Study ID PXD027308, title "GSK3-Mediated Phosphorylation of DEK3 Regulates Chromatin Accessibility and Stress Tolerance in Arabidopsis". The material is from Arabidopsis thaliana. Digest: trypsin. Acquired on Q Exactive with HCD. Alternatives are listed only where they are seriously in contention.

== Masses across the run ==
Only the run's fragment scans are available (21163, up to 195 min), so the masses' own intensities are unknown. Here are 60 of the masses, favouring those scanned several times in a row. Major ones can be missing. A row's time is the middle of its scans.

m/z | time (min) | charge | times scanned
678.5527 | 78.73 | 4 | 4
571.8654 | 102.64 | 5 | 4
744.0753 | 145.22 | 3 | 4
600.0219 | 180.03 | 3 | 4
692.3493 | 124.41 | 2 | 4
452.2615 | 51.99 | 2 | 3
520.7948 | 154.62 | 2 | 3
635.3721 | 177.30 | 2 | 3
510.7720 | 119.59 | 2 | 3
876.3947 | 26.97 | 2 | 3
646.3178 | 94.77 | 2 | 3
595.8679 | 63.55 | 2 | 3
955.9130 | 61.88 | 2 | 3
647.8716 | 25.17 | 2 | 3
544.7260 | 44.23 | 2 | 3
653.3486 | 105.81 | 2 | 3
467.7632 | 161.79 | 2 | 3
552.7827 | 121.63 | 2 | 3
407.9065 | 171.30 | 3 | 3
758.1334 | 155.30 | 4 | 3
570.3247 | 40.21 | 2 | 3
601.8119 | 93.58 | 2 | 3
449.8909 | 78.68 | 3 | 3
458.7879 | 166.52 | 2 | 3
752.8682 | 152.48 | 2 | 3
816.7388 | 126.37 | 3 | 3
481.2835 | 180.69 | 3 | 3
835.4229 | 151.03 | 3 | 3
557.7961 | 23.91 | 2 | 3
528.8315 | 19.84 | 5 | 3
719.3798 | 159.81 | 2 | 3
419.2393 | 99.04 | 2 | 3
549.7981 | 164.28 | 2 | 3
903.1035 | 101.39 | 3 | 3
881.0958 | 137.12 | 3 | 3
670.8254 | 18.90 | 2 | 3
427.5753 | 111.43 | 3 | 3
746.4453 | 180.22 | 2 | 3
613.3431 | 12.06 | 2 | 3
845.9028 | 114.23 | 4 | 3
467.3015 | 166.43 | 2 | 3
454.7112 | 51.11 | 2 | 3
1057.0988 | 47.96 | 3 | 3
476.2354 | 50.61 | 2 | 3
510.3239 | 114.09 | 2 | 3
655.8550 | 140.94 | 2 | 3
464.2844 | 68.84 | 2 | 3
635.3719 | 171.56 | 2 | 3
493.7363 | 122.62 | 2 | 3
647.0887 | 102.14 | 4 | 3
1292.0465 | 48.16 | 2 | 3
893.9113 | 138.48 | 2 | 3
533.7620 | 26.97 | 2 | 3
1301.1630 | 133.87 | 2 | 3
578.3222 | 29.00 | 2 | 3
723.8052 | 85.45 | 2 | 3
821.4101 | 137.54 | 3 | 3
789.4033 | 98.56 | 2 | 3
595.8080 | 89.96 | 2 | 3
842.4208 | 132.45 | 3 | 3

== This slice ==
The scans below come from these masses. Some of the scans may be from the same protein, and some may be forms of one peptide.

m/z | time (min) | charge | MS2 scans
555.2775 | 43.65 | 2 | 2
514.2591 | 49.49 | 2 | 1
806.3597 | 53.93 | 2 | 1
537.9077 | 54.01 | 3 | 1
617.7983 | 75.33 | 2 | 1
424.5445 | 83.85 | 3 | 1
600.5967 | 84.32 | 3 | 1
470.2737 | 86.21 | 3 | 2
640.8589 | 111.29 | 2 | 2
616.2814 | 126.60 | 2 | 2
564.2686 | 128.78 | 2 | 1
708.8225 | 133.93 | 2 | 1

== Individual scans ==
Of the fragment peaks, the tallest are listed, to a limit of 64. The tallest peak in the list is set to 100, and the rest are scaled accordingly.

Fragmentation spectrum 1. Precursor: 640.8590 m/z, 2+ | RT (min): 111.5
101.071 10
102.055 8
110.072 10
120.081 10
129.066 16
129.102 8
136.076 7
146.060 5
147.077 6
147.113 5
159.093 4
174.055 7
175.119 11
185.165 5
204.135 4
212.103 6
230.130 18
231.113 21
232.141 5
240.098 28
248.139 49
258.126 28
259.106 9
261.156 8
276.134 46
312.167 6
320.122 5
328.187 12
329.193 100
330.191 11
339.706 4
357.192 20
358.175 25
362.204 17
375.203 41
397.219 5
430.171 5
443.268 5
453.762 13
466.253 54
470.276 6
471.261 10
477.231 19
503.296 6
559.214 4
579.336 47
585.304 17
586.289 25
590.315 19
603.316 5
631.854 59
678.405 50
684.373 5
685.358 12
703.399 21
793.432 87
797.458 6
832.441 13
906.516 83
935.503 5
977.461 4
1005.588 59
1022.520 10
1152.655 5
Proposed peptide: QFVIDVLHPGR
Confidence in the match: 0.99
Fragment assignments:
101.071 10 a1+
102.055 8 ?
110.072 10 imm. H
120.081 10 imm. F
129.066 16 ?
129.102 8 ?
136.076 7 ?
146.060 5 ?
147.077 6 ?
147.113 5 ?
159.093 4 ?
174.055 7 ?
175.119 11 y1+
185.165 5 ?
204.135 4 ?
212.103 6 ?
230.130 18 ?
231.113 21 ?
232.141 5 y2+
240.098 28 ?
248.139 49 a2+
258.126 28 b2-H2O+
259.106 9 b2-NH3+
261.156 8 ?
276.134 46 b2+
312.167 6 y3-NH3+
320.122 5 ?
328.187 12 internal VID
329.193 100 y3+
330.191 11 ?
339.706 4 y6++
357.192 20 b3-H2O+
358.175 25 b3-NH3+
362.204 17 ?
375.203 41 b3+
397.219 5 y7++
430.171 5 ?
443.268 5 ?
453.762 13 y8++
466.253 54 y4+
470.276 6 b4-H2O+
471.261 10 b4-NH3+
477.231 19 ?
503.296 6 y9++
559.214 4 ?
579.336 47 y5+
585.304 17 b5-H2O+
586.289 25 b5-NH3+
590.315 19 ?
603.316 5 b5+
631.854 59 precursor-H2O++
678.405 50 y6+
684.373 5 b6-H2O+
685.358 12 b6-NH3+
703.399 21 ?
793.432 87 y7+
797.458 6 b7-H2O+
832.441 13 ?
906.516 83 y8+
935.503 5 b8-NH3+
977.461 4 ?
1005.588 59 y9+
1022.520 10 ?
1152.655 5 y10+

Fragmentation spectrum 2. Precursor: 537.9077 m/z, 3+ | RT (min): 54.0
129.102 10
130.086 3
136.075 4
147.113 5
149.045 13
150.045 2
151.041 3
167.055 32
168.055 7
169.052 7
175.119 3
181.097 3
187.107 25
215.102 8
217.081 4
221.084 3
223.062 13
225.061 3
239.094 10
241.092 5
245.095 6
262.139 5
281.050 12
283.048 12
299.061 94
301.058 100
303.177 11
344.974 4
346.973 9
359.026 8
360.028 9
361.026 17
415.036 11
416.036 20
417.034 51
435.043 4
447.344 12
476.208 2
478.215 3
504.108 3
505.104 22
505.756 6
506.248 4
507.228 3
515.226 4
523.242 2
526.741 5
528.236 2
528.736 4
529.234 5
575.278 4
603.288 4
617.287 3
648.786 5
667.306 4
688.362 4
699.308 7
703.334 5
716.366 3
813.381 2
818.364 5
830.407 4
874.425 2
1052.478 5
Proposed peptide: DVTPM[+15.9949]PHN[+0.9840]GC[+45.9877]RPPK
Confidence in the match: 0.85
Fragment assignments:
129.102 10 y1-H2O+
130.086 3 y1-NH3+
136.075 4 ?
147.113 5 y1+
149.045 13 ?
150.045 2 ?
151.041 3 ?
167.055 32 ?
168.055 7 ?
169.052 7 ?
175.119 3 ?
181.097 3 ?
187.107 25 a2+
215.102 8 b2+
217.081 4 ?
221.084 3 ?
223.062 13 ?
225.061 3 ?
239.094 10 ?
241.092 5 ?
245.095 6 ?
262.139 5 ?
281.050 12 ?
283.048 12 ?
299.061 94 ?
301.058 100 ?
303.177 11 ?
344.974 4 ?
346.973 9 ?
359.026 8 ?
360.028 9 ?
361.026 17 ?
415.036 11 ?
416.036 20 ?
417.034 51 ?
435.043 4 ?
447.344 12 ?
476.208 2 ?
478.215 3 y8++
504.108 3 ?
505.104 22 ?
505.756 6 ?
506.248 4 ?
507.228 3 ?
515.226 4 ?
523.242 2 ?
526.741 5 y9++
528.236 2 ?
528.736 4 ?
529.234 5 ?
575.278 4 ?
603.288 4 ?
617.287 3 ?
648.786 5 y11++
667.306 4 y12-CH4SO++
688.362 4 ?
699.308 7 y12++
703.334 5 y6+
716.366 3 ?
813.381 2 ?
818.364 5 y7+
830.407 4 ?
874.425 2 ?
1052.478 5 y9+

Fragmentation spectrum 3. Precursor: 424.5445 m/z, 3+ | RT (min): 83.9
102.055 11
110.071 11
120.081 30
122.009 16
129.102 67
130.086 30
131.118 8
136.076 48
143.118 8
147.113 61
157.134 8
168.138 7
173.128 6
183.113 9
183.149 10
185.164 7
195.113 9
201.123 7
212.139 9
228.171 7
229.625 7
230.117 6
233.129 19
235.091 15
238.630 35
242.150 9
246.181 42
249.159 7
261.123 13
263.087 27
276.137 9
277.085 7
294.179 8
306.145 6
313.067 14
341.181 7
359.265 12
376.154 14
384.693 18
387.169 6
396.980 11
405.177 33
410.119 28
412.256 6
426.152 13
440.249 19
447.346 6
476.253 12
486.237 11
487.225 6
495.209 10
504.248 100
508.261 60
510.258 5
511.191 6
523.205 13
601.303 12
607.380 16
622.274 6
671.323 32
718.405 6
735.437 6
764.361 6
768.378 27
Proposed peptide: KM[+15.9949]EVPYC[+45.9877]IVK
Confidence in the match: 0.90
Fragment assignments:
102.055 11 imm. E
110.071 11 ?
120.081 30 ?
122.009 16 ?
129.102 67 y1-H2O+
130.086 30 y1-NH3+
131.118 8 ?
136.076 48 imm. Y
143.118 8 ?
147.113 61 y1+
157.134 8 ?
168.138 7 ?
173.128 6 ?
183.113 9 ?
183.149 10 ?
185.164 7 ?
195.113 9 ?
201.123 7 ?
212.139 9 b2-CH4SO+
228.171 7 y2-H2O+
229.625 7 ?
230.117 6 ?
233.129 19 internal PY-CO
235.091 15 internal C[+45.9877]I-CO
238.630 35 ?
242.150 9 ?
246.181 42 y2+
249.159 7 ?
261.123 13 internal PY
263.087 27 internal C[+45.9877]I
276.137 9 b2+
277.085 7 internal M[+15.9949]E
294.179 8 ?
306.145 6 ?
313.067 14 internal YC[+45.9877]
341.181 7 b3-CH4SO+
359.265 12 y3+
376.154 14 internal M[+15.9949]EV
384.693 18 y6++
387.169 6 b3-H2O+
396.980 11 ?
405.177 33 b3+
410.119 28 internal PYC[+45.9877]
412.256 6 ?
426.152 13 internal YC[+45.9877]I
440.249 19 b4-CH4SO+
447.346 6 ?
476.253 12 a4+
486.237 11 b4-H2O+
487.225 6 b4-NH3+
495.209 10 ?
504.248 100 b4+
508.261 60 y4+
510.258 5 ?
511.191 6 ?
523.205 13 internal PYC[+45.9877]I
601.303 12 b5+
607.380 16 ?
622.274 6 internal PYC[+45.9877]IV
671.323 32 y5+
718.405 6 ?
735.437 6 ?
764.361 6 b6+
768.378 27 y6+

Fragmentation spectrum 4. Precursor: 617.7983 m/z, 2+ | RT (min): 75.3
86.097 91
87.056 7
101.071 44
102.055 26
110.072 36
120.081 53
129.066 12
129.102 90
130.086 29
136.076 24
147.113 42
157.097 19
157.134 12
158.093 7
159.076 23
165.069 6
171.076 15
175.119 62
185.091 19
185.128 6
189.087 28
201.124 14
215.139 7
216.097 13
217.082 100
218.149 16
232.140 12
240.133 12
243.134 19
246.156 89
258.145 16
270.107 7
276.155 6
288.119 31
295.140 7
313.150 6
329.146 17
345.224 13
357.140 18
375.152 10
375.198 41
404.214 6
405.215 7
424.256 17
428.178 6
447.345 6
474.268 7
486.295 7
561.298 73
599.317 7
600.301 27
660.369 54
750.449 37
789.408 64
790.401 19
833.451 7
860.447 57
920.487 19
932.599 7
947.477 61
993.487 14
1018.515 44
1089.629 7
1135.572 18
Proposed peptide: TDASAEVSELGR
Confidence in the match: 0.99
Fragment assignments:
86.097 91 imm. L/I
87.056 7 ?
101.071 44 ?
102.055 26 imm. E
110.072 36 ?
120.081 53 ?
129.066 12 ?
129.102 90 ?
130.086 29 ?
136.076 24 ?
147.113 42 ?
157.097 19 ?
157.134 12 ?
158.093 7 y1-NH3+
159.076 23 internal AS
165.069 6 ?
171.076 15 ?
175.119 62 y1+
185.091 19 ?
185.128 6 ?
189.087 28 a2+
201.124 14 ?
215.139 7 internal EL-CO
216.097 13 ?
217.082 100 b2+
218.149 16 ?
232.140 12 y2+
240.133 12 ?
243.134 19 internal EL
246.156 89 ?
258.145 16 ?
270.107 7 b3-H2O+
276.155 6 ?
288.119 31 b3+
295.140 7 ?
313.150 6 ?
329.146 17 ?
345.224 13 y3+
357.140 18 b4-H2O+
375.152 10 b4+
375.198 41 ?
404.214 6 ?
405.215 7 ?
424.256 17 ?
428.178 6 b5-H2O+
447.345 6 ?
474.268 7 y4+
486.295 7 ?
561.298 73 y5+
599.317 7 ?
600.301 27 ?
660.369 54 y6+
750.449 37 ?
789.408 64 y7+
790.401 19 ?
833.451 7 ?
860.447 57 y8+
920.487 19 ?
932.599 7 ?
947.477 61 y9+
993.487 14 ?
1018.515 44 y10+
1089.629 7 ?
1135.572 18 ?

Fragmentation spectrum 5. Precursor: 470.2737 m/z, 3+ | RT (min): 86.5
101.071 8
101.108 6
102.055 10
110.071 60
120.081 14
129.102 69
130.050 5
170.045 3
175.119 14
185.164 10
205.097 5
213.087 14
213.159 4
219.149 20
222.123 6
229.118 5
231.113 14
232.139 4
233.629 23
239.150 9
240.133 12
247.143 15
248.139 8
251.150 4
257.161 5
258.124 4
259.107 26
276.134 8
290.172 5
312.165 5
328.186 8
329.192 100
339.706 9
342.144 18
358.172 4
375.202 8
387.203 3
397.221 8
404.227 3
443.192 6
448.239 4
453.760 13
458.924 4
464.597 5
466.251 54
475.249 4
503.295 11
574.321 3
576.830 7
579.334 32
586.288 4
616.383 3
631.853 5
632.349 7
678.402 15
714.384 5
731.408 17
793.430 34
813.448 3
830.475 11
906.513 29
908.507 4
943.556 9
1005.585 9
Compared with scan 1, the neutral mass is about 128.10 Da heavier. Shared peaks include scan 1's y5+, y6+, y6++, y7+, y7++, y8+, y8++ and y9+. Moved by the same mass: that scan's b2+ to 404.23 (b3+ here), b3+ to 503.30 (b4+ here), b5+ to 731.41 (b6+ here).
Proposed peptide: KQFVIDVLHPGR
Confidence in the match: 0.99
Fragment assignments:
101.071 8 imm. Q
101.108 6 a1+
102.055 10 ?
110.071 60 imm. H
120.081 14 b2-H2O++
129.102 69 ?
130.050 5 ?
170.045 3 ?
175.119 14 y1+
185.164 10 internal VI-CO
205.097 5 ?
213.087 14 ?
213.159 4 internal VI
219.149 20 internal FV-CO
222.123 6 ?
229.118 5 internal ID
231.113 14 ?
232.139 4 y2+
233.629 23 y4++
239.150 9 b2-H2O+
240.133 12 b2-NH3+
247.143 15 internal FV
248.139 8 internal QF-CO
251.150 4 internal LH
257.161 5 b2+
258.124 4 ?
259.107 26 ?
276.134 8 internal QF
290.172 5 y5++
312.165 5 y3-NH3+
328.186 8 internal VID
329.192 100 y3+
339.706 9 y6++
342.144 18 ?
358.172 4 ?
375.202 8 internal QFV
387.203 3 b3-NH3+
397.221 8 y7++
404.227 3 b3+
443.192 6 ?
448.239 4 y4-H2O+
453.760 13 y8++
458.924 4 ?
464.597 5 precursor-NH3+++
466.251 54 y4+
475.249 4 ?
503.295 11 b4+
574.321 3 ?
576.830 7 y10++
579.334 32 y5+
586.288 4 ?
616.383 3 b5+
631.853 5 y11-H2O++
632.349 7 y11-NH3++
678.402 15 y6+
714.384 5 b6-NH3+
731.408 17 b6+
793.430 34 y7+
813.448 3 b7-NH3+
830.475 11 b7+
906.513 29 y8+
908.507 4 ?
943.556 9 b8+
1005.585 9 y9+

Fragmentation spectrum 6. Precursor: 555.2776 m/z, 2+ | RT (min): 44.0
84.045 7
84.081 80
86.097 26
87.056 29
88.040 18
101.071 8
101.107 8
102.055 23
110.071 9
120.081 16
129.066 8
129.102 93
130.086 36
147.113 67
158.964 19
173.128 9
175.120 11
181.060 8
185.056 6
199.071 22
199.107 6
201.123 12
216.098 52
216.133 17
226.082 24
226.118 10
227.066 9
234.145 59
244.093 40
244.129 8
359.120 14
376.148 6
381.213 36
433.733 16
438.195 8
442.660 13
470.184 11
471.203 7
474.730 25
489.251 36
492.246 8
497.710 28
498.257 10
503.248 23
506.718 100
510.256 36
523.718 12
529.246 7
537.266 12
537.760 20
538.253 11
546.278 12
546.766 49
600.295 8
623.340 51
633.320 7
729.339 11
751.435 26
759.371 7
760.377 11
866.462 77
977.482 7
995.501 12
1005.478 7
Proposed peptide: NEDKLEFSK
Confidence in the match: 0.99
Fragment assignments:
84.045 7 imm. E-H2O
84.081 80 imm. K-NH3
86.097 26 imm. L/I
87.056 29 a1+
88.040 18 imm. D
101.071 8 ?
101.107 8 imm. K
102.055 23 imm. E
110.071 9 ?
120.081 16 imm. F
129.066 8 ?
129.102 93 y1-H2O+
130.086 36 y1-NH3+
147.113 67 y1+
158.964 19 ?
173.128 9 ?
175.120 11 ?
181.060 8 ?
185.056 6 ?
199.071 22 ?
199.107 6 ?
201.123 12 ?
216.098 52 a2+
216.133 17 y2-H2O+
226.082 24 b2-H2O+
226.118 10 ?
227.066 9 b2-NH3+
234.145 59 y2+
244.093 40 b2+
244.129 8 internal DK
359.120 14 b3+
376.148 6 ?
381.213 36 y3+
433.733 16 y7++
438.195 8 ?
442.660 13 ?
470.184 11 b4-NH3+
471.203 7 ?
474.730 25 ?
489.251 36 y8-H2O++
492.246 8 y4-H2O+
497.710 28 ?
498.257 10 y8++
503.248 23 ?
506.718 100 ?
510.256 36 y4+
523.718 12 ?
529.246 7 ?
537.266 12 ?
537.760 20 ?
538.253 11 ?
546.278 12 ?
546.766 49 precursor-NH3++
600.295 8 b5+
623.340 51 y5+
633.320 7 ?
729.339 11 b6+
751.435 26 y6+
759.371 7 ?
760.377 11 ?
866.462 77 y7+
977.482 7 ?
995.501 12 y8+
1005.478 7 ?

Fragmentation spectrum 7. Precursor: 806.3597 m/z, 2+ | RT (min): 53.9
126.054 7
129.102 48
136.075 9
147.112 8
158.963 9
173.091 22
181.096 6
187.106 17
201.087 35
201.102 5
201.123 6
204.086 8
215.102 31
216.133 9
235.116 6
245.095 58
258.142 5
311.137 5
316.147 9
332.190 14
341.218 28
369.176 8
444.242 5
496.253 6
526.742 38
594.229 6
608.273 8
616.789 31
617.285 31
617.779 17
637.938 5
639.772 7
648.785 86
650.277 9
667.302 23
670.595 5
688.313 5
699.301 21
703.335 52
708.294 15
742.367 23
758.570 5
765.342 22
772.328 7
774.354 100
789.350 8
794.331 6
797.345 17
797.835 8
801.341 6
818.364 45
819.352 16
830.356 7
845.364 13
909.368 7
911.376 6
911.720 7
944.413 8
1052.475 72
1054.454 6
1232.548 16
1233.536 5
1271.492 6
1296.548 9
The same neutral mass as scan 2, in a different charge state and at about the same time. The peaks in common include that scan's b2+, y1+, y6+, y7+, y9+, y9++, y11++ and y12++.
Proposed peptide: DVTPM[+15.9949]PHN[+0.9840]GC[+45.9877]RPPK
Confidence in the match: 0.70
Fragment assignments:
126.054 7 ?
129.102 48 y1-H2O+
136.075 9 ?
147.112 8 y1+
158.963 9 ?
173.091 22 ?
181.096 6 ?
187.106 17 a2+
201.087 35 ?
201.102 5 ?
201.123 6 internal VT
204.086 8 ?
215.102 31 b2+
216.133 9 ?
235.116 6 internal PH
245.095 58 internal PM[+15.9949]
258.142 5 ?
311.137 5 ?
316.147 9 b3+
332.190 14 ?
341.218 28 y3+
369.176 8 ?
444.242 5 ?
496.253 6 ?
526.742 38 y9++
594.229 6 internal PM[+15.9949]PHN[+0.9840]
608.273 8 ?
616.789 31 ?
617.285 31 ?
617.779 17 ?
637.938 5 ?
639.772 7 ?
648.785 86 y11++
650.277 9 ?
667.302 23 ?
670.595 5 ?
688.313 5 ?
699.301 21 y12++
703.335 52 y6+
708.294 15 ?
742.367 23 ?
758.570 5 ?
765.342 22 ?
772.328 7 ?
774.354 100 precursor-CH4SO++
789.350 8 ?
794.331 6 ?
797.345 17 precursor-H2O++
797.835 8 precursor-NH3++
801.341 6 y7-NH3+
818.364 45 y7+
819.352 16 ?
830.356 7 ?
845.364 13 ?
909.368 7 b8+
911.376 6 ?
911.720 7 ?
944.413 8 ?
1052.475 72 y9+
1054.454 6 ?
1232.548 16 ?
1233.536 5 ?
1271.492 6 b11+
1296.548 9 y11+

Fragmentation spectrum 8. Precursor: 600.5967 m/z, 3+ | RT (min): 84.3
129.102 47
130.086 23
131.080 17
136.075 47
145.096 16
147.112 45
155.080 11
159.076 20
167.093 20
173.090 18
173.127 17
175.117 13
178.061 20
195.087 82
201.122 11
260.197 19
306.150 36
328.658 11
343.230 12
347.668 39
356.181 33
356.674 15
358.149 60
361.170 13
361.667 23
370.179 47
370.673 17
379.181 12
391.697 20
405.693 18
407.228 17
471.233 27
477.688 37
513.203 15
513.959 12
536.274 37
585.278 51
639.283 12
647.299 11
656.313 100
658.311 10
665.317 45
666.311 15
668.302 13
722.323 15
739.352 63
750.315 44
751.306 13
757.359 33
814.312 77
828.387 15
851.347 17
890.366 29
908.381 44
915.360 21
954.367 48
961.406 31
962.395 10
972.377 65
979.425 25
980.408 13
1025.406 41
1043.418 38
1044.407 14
Proposed peptide: GHYLNATAGTC[+45.9877]EEM[+15.9949]IK
Confidence in the match: 0.60
Runners-up: GHYLNATAGTC[+45.9877]EEM[+15.9949]LK (prob. 0.25)
Fragment assignments, assuming the first:
129.102 47 y1-H2O+
130.086 23 y1-NH3+
131.080 17 internal GT-CO
136.075 47 imm. Y
145.096 16 internal AT-CO
147.112 45 y1+
155.080 11 internal AT-H2O
159.076 20 internal GT
167.093 20 a2+
173.090 18 internal AT
173.127 17 ?
175.117 13 ?
178.061 20 ?
195.087 82 b2+
201.122 11 ?
260.197 19 y2+
306.150 36 ?
328.658 11 b6++
343.230 12 y3-CH4SO+
347.668 39 ?
356.181 33 ?
356.674 15 ?
358.149 60 b3+
361.170 13 ?
361.667 23 ?
370.179 47 b7-H2O++
370.673 17 b7-NH3++
379.181 12 b7++
391.697 20 ?
405.693 18 b8-H2O++
407.228 17 y3+
471.233 27 b4+
477.688 37 y8-H2O++
513.203 15 y9-H2O++
513.959 12 ?
536.274 37 y4+
585.278 51 b5+
639.283 12 b6-NH3+
647.299 11 y5-H2O+
656.313 100 b6+
658.311 10 ?
665.317 45 y5+
666.311 15 ?
668.302 13 ?
722.323 15 ?
739.352 63 b7-H2O+
750.315 44 y6-CH4SO+
751.306 13 ?
757.359 33 b7+
814.312 77 y6+
828.387 15 b8+
851.347 17 ?
890.366 29 ?
908.381 44 y8-CH4SO+
915.360 21 y7+
954.367 48 y8-H2O+
961.406 31 ?
962.395 10 ?
972.377 65 y8+
979.425 25 y9-CH4SO+
980.408 13 ?
1025.406 41 y9-H2O+
1043.418 38 y9+
1044.407 14 ?

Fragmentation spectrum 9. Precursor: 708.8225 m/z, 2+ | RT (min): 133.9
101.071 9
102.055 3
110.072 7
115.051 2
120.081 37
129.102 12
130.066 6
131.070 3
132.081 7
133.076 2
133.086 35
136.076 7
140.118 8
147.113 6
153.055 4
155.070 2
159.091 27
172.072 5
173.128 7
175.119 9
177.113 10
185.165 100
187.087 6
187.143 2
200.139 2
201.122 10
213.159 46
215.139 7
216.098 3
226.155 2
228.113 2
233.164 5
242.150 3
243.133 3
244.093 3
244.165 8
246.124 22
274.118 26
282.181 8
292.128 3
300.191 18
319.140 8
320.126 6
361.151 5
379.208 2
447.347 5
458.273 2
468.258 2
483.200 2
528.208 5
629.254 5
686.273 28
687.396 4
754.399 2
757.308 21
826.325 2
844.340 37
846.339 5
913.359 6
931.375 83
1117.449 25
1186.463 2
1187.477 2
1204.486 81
Proposed peptide: VISWSSAGTC[+45.9877]GFR
Confidence in the match: 0.90
Fragment assignments:
101.071 9 ?
102.055 3 ?
110.072 7 ?
115.051 2 ?
120.081 37 imm. F
129.102 12 ?
130.066 6 ?
131.070 3 ?
132.081 7 ?
133.076 2 ?
133.086 35 ?
136.076 7 ?
140.118 8 ?
147.113 6 ?
153.055 4 ?
155.070 2 ?
159.091 27 imm. W
172.072 5 ?
173.128 7 internal IS-CO
175.119 9 y1+
177.113 10 ?
185.165 100 a2+
187.087 6 ?
187.143 2 ?
200.139 2 ?
201.122 10 internal IS
213.159 46 b2+
215.139 7 ?
216.098 3 internal SAG
226.155 2 ?
228.113 2 ?
233.164 5 ?
242.150 3 ?
243.133 3 ?
244.093 3 ?
244.165 8 ?
246.124 22 internal SW-CO
274.118 26 internal SW
282.181 8 b3-H2O+
292.128 3 ?
300.191 18 b3+
319.140 8 ?
320.126 6 ?
361.151 5 internal SWS
379.208 2 y3+
447.347 5 ?
458.273 2 ?
468.258 2 b4-H2O+
483.200 2 ?
528.208 5 y4+
629.254 5 y5+
686.273 28 y6+
687.396 4 ?
754.399 2 ?
757.308 21 y7+
826.325 2 y8-H2O+
844.340 37 y8+
846.339 5 ?
913.359 6 y9-H2O+
931.375 83 y9+
1117.449 25 y10+
1186.463 2 ?
1187.477 2 ?
1204.486 81 y11+

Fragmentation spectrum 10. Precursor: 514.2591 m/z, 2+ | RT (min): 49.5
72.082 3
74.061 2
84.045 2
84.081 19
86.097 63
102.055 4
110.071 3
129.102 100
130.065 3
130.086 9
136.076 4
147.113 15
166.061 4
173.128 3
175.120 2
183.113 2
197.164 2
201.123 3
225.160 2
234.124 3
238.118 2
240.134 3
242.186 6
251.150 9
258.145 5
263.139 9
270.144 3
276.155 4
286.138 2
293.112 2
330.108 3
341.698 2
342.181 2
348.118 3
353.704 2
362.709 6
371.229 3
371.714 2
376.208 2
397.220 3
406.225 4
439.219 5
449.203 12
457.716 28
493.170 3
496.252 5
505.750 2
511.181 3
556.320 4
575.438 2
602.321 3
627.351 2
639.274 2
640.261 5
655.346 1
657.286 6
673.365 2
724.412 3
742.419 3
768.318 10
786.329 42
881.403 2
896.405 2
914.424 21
Proposed peptide: LKEW[Dioxidation]YEK
Confidence in the match: 0.70
Fragment assignments:
72.082 3 ?
74.061 2 ?
84.045 2 imm. E-H2O
84.081 19 imm. K-NH3
86.097 63 imm. L/I
102.055 4 imm. E
110.071 3 ?
129.102 100 y1-H2O+
130.065 3 ?
130.086 9 y1-NH3+
136.076 4 imm. Y
147.113 15 y1+
166.061 4 ?
173.128 3 ?
175.120 2 ?
183.113 2 ?
197.164 2 ?
201.123 3 ?
225.160 2 b2-NH3+
234.124 3 ?
238.118 2 ?
240.134 3 ?
242.186 6 b2+
251.150 9 ?
258.145 5 y2-H2O+
263.139 9 ?
270.144 3 ?
276.155 4 y2+
286.138 2 ?
293.112 2 internal YE
330.108 3 internal EW[Dioxidation]-H2O
341.698 2 ?
342.181 2 ?
348.118 3 internal EW[Dioxidation]
353.704 2 ?
362.709 6 ?
371.229 3 b3+
371.714 2 ?
376.208 2 ?
397.220 3 ?
406.225 4 ?
439.219 5 y3+
449.203 12 y6-NH3++
457.716 28 y6++
493.170 3 internal EW[Dioxidation]Y-H2O
496.252 5 ?
505.750 2 precursor-NH3++
511.181 3 internal EW[Dioxidation]Y
556.320 4 ?
575.438 2 ?
602.321 3 ?
627.351 2 ?
639.274 2 y4-H2O+
640.261 5 y4-NH3+
655.346 1 ?
657.286 6 y4+
673.365 2 ?
724.412 3 ?
742.419 3 ?
768.318 10 y5-H2O+
786.329 42 y5+
881.403 2 b6+
896.405 2 ?
914.424 21 y6+

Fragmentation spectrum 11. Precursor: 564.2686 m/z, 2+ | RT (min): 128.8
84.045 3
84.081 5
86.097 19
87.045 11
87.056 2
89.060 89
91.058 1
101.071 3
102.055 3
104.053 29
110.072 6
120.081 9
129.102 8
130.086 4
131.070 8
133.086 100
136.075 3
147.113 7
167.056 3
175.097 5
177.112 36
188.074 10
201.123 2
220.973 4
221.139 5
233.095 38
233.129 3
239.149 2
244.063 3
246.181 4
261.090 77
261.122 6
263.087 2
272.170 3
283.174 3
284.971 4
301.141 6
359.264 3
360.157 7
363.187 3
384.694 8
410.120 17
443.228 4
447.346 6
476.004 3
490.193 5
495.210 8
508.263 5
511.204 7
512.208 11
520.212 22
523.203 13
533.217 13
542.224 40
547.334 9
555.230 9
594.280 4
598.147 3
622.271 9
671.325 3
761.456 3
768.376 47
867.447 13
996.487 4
Compared with scan 3, this peptide measures about 144.09 Da lighter. Recurring here: that scan's y1+, y2+, y3+, y4+, y5+, y6+ and y6++. Shifted by that mass: scan 3's b3+ to 261.09 (b2+ here), b4+ to 360.16 (b3+ here).
Proposed peptide: MEVPYC[+45.9877]IVK
Confidence in the match: 0.90
Fragment assignments:
84.045 3 imm. E-H2O
84.081 5 imm. K-NH3
86.097 19 imm. L/I
87.045 11 ?
87.056 2 ?
89.060 89 ?
91.058 1 ?
101.071 3 ?
102.055 3 imm. E
104.053 29 imm. M
110.072 6 ?
120.081 9 ?
129.102 8 y1-H2O+
130.086 4 y1-NH3+
131.070 8 ?
133.086 100 ?
136.075 3 imm. Y
147.113 7 y1+
167.056 3 ?
175.097 5 ?
177.112 36 ?
188.074 10 ?
201.123 2 ?
220.973 4 ?
221.139 5 ?
233.095 38 a2+
233.129 3 ?
239.149 2 ?
244.063 3 ?
246.181 4 y2+
261.090 77 b2+
261.122 6 ?
263.087 2 ?
272.170 3 ?
283.174 3 ?
284.971 4 ?
301.141 6 ?
359.264 3 y3+
360.157 7 b3+
363.187 3 ?
384.694 8 y6++
410.120 17 internal PYC[+45.9877]
443.228 4 ?
447.346 6 ?
476.004 3 ?
490.193 5 ?
495.210 8 ?
508.263 5 y4+
511.204 7 ?
512.208 11 ?
520.212 22 ?
523.203 13 internal PYC[+45.9877]I
533.217 13 ?
542.224 40 ?
547.334 9 ?
555.230 9 ?
594.280 4 ?
598.147 3 ?
622.271 9 internal PYC[+45.9877]IV
671.325 3 y5+
761.456 3 ?
768.376 47 y6+
867.447 13 y7+
996.487 4 y8+

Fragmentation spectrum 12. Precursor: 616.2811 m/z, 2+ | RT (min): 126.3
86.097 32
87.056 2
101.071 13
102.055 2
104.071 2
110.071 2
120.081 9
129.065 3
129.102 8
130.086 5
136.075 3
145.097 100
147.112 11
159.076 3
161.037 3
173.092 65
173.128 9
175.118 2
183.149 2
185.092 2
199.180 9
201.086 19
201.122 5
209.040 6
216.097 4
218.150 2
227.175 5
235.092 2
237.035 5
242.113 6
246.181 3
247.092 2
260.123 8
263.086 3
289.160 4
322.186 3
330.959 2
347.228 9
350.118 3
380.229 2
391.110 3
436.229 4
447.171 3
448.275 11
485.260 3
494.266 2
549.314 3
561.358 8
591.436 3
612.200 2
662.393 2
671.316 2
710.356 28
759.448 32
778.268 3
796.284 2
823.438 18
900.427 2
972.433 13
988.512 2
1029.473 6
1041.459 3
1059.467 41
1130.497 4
Proposed peptide: TASC[+45.9877]LC[+45.9877]LTTVK
Confidence in the match: 0.90
Fragment assignments:
86.097 32 imm. L/I
87.056 2 ?
101.071 13 ?
102.055 2 ?
104.071 2 ?
110.071 2 ?
120.081 9 ?
129.065 3 ?
129.102 8 y1-H2O+
130.086 5 y1-NH3+
136.075 3 ?
145.097 100 a2+
147.112 11 y1+
159.076 3 internal AS
161.037 3 ?
173.092 65 b2+
173.128 9 internal TV-CO
175.118 2 ?
183.149 2 ?
185.092 2 ?
199.180 9 ?
201.086 19 ?
201.122 5 internal TV
209.040 6 internal SC[+45.9877]-CO
216.097 4 ?
218.150 2 ?
227.175 5 ?
235.092 2 internal C[+45.9877]L-CO
237.035 5 internal SC[+45.9877]
242.113 6 b3-H2O+
246.181 3 y2+
247.092 2 ?
260.123 8 b3+
263.086 3 internal C[+45.9877]L
289.160 4 ?
322.186 3 ?
330.959 2 ?
347.228 9 y3+
350.118 3 internal SC[+45.9877]L
380.229 2 ?
391.110 3 b4-H2O+
436.229 4 ?
447.171 3 ?
448.275 11 y4+
485.260 3 ?
494.266 2 ?
549.314 3 ?
561.358 8 y5+
591.436 3 ?
612.200 2 ?
662.393 2 ?
671.316 2 ?
710.356 28 y6+
759.448 32 ?
778.268 3 ?
796.284 2 ?
823.438 18 y7+
900.427 2 ?
972.433 13 y8+
988.512 2 ?
1029.473 6 ?
1041.459 3 y9-H2O+
1059.467 41 y9+
1130.497 4 y10+

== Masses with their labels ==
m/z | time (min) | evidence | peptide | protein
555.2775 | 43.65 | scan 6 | NEDKLEFSK | RPL7AA (or a close relative)
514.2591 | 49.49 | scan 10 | LKEW[Dioxidation]YEK (uncertain) | -
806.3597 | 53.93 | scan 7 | DVTPM[+15.9949]PHN[+0.9840]GC[+45.9877]RPPK (uncertain) | rps11, if the peptide is right
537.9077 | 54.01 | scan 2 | DVTPM[+15.9949]PHN[+0.9840]GC[+45.9877]RPPK | rps11
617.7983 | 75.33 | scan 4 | TDASAEVSELGR | SYN4
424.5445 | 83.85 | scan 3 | KM[+15.9949]EVPYC[+45.9877]IVK | RPL7AA (or a close relative)
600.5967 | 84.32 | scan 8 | GHYLNATAGTC[+45.9877]EEM[+15.9949]IK (I or L uncertain) | rbcL (or a close relative)
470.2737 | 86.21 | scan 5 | KQFVIDVLHPGR | RPS24A (or a close relative)
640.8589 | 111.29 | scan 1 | QFVIDVLHPGR | RPS24A (or a close relative)
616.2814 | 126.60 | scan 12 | TASC[+45.9877]LC[+45.9877]LTTVK | RPL7AA
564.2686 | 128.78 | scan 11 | MEVPYC[+45.9877]IVK | RPL7AA (or a close relative)
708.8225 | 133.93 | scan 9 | VISWSSAGTC[+45.9877]GFR | rps11

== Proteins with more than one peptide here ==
- Scans 1 and 5: 2 peptides of Small ribosomal subunit protein eS24z (RPS24A, Q9SS17). These scans cover residues 22-33 of its 133 residues. Each could also come from a close relative.
- Scans 2 and 9: 2 peptides of Small ribosomal subunit protein uS11c (rps11, P56802). These scans cover residues 50-62 and 121-134 of its 138 residues. Scan 7 may belong here too.
- Scans 3, 6, 11 and 12: 4 peptides of Large ribosomal subunit protein eL8z (RPL7AA, P49692). These scans cover residues 167-176 and 189-208 of its 257 residues. 3 of the peptides could also come from a close relative.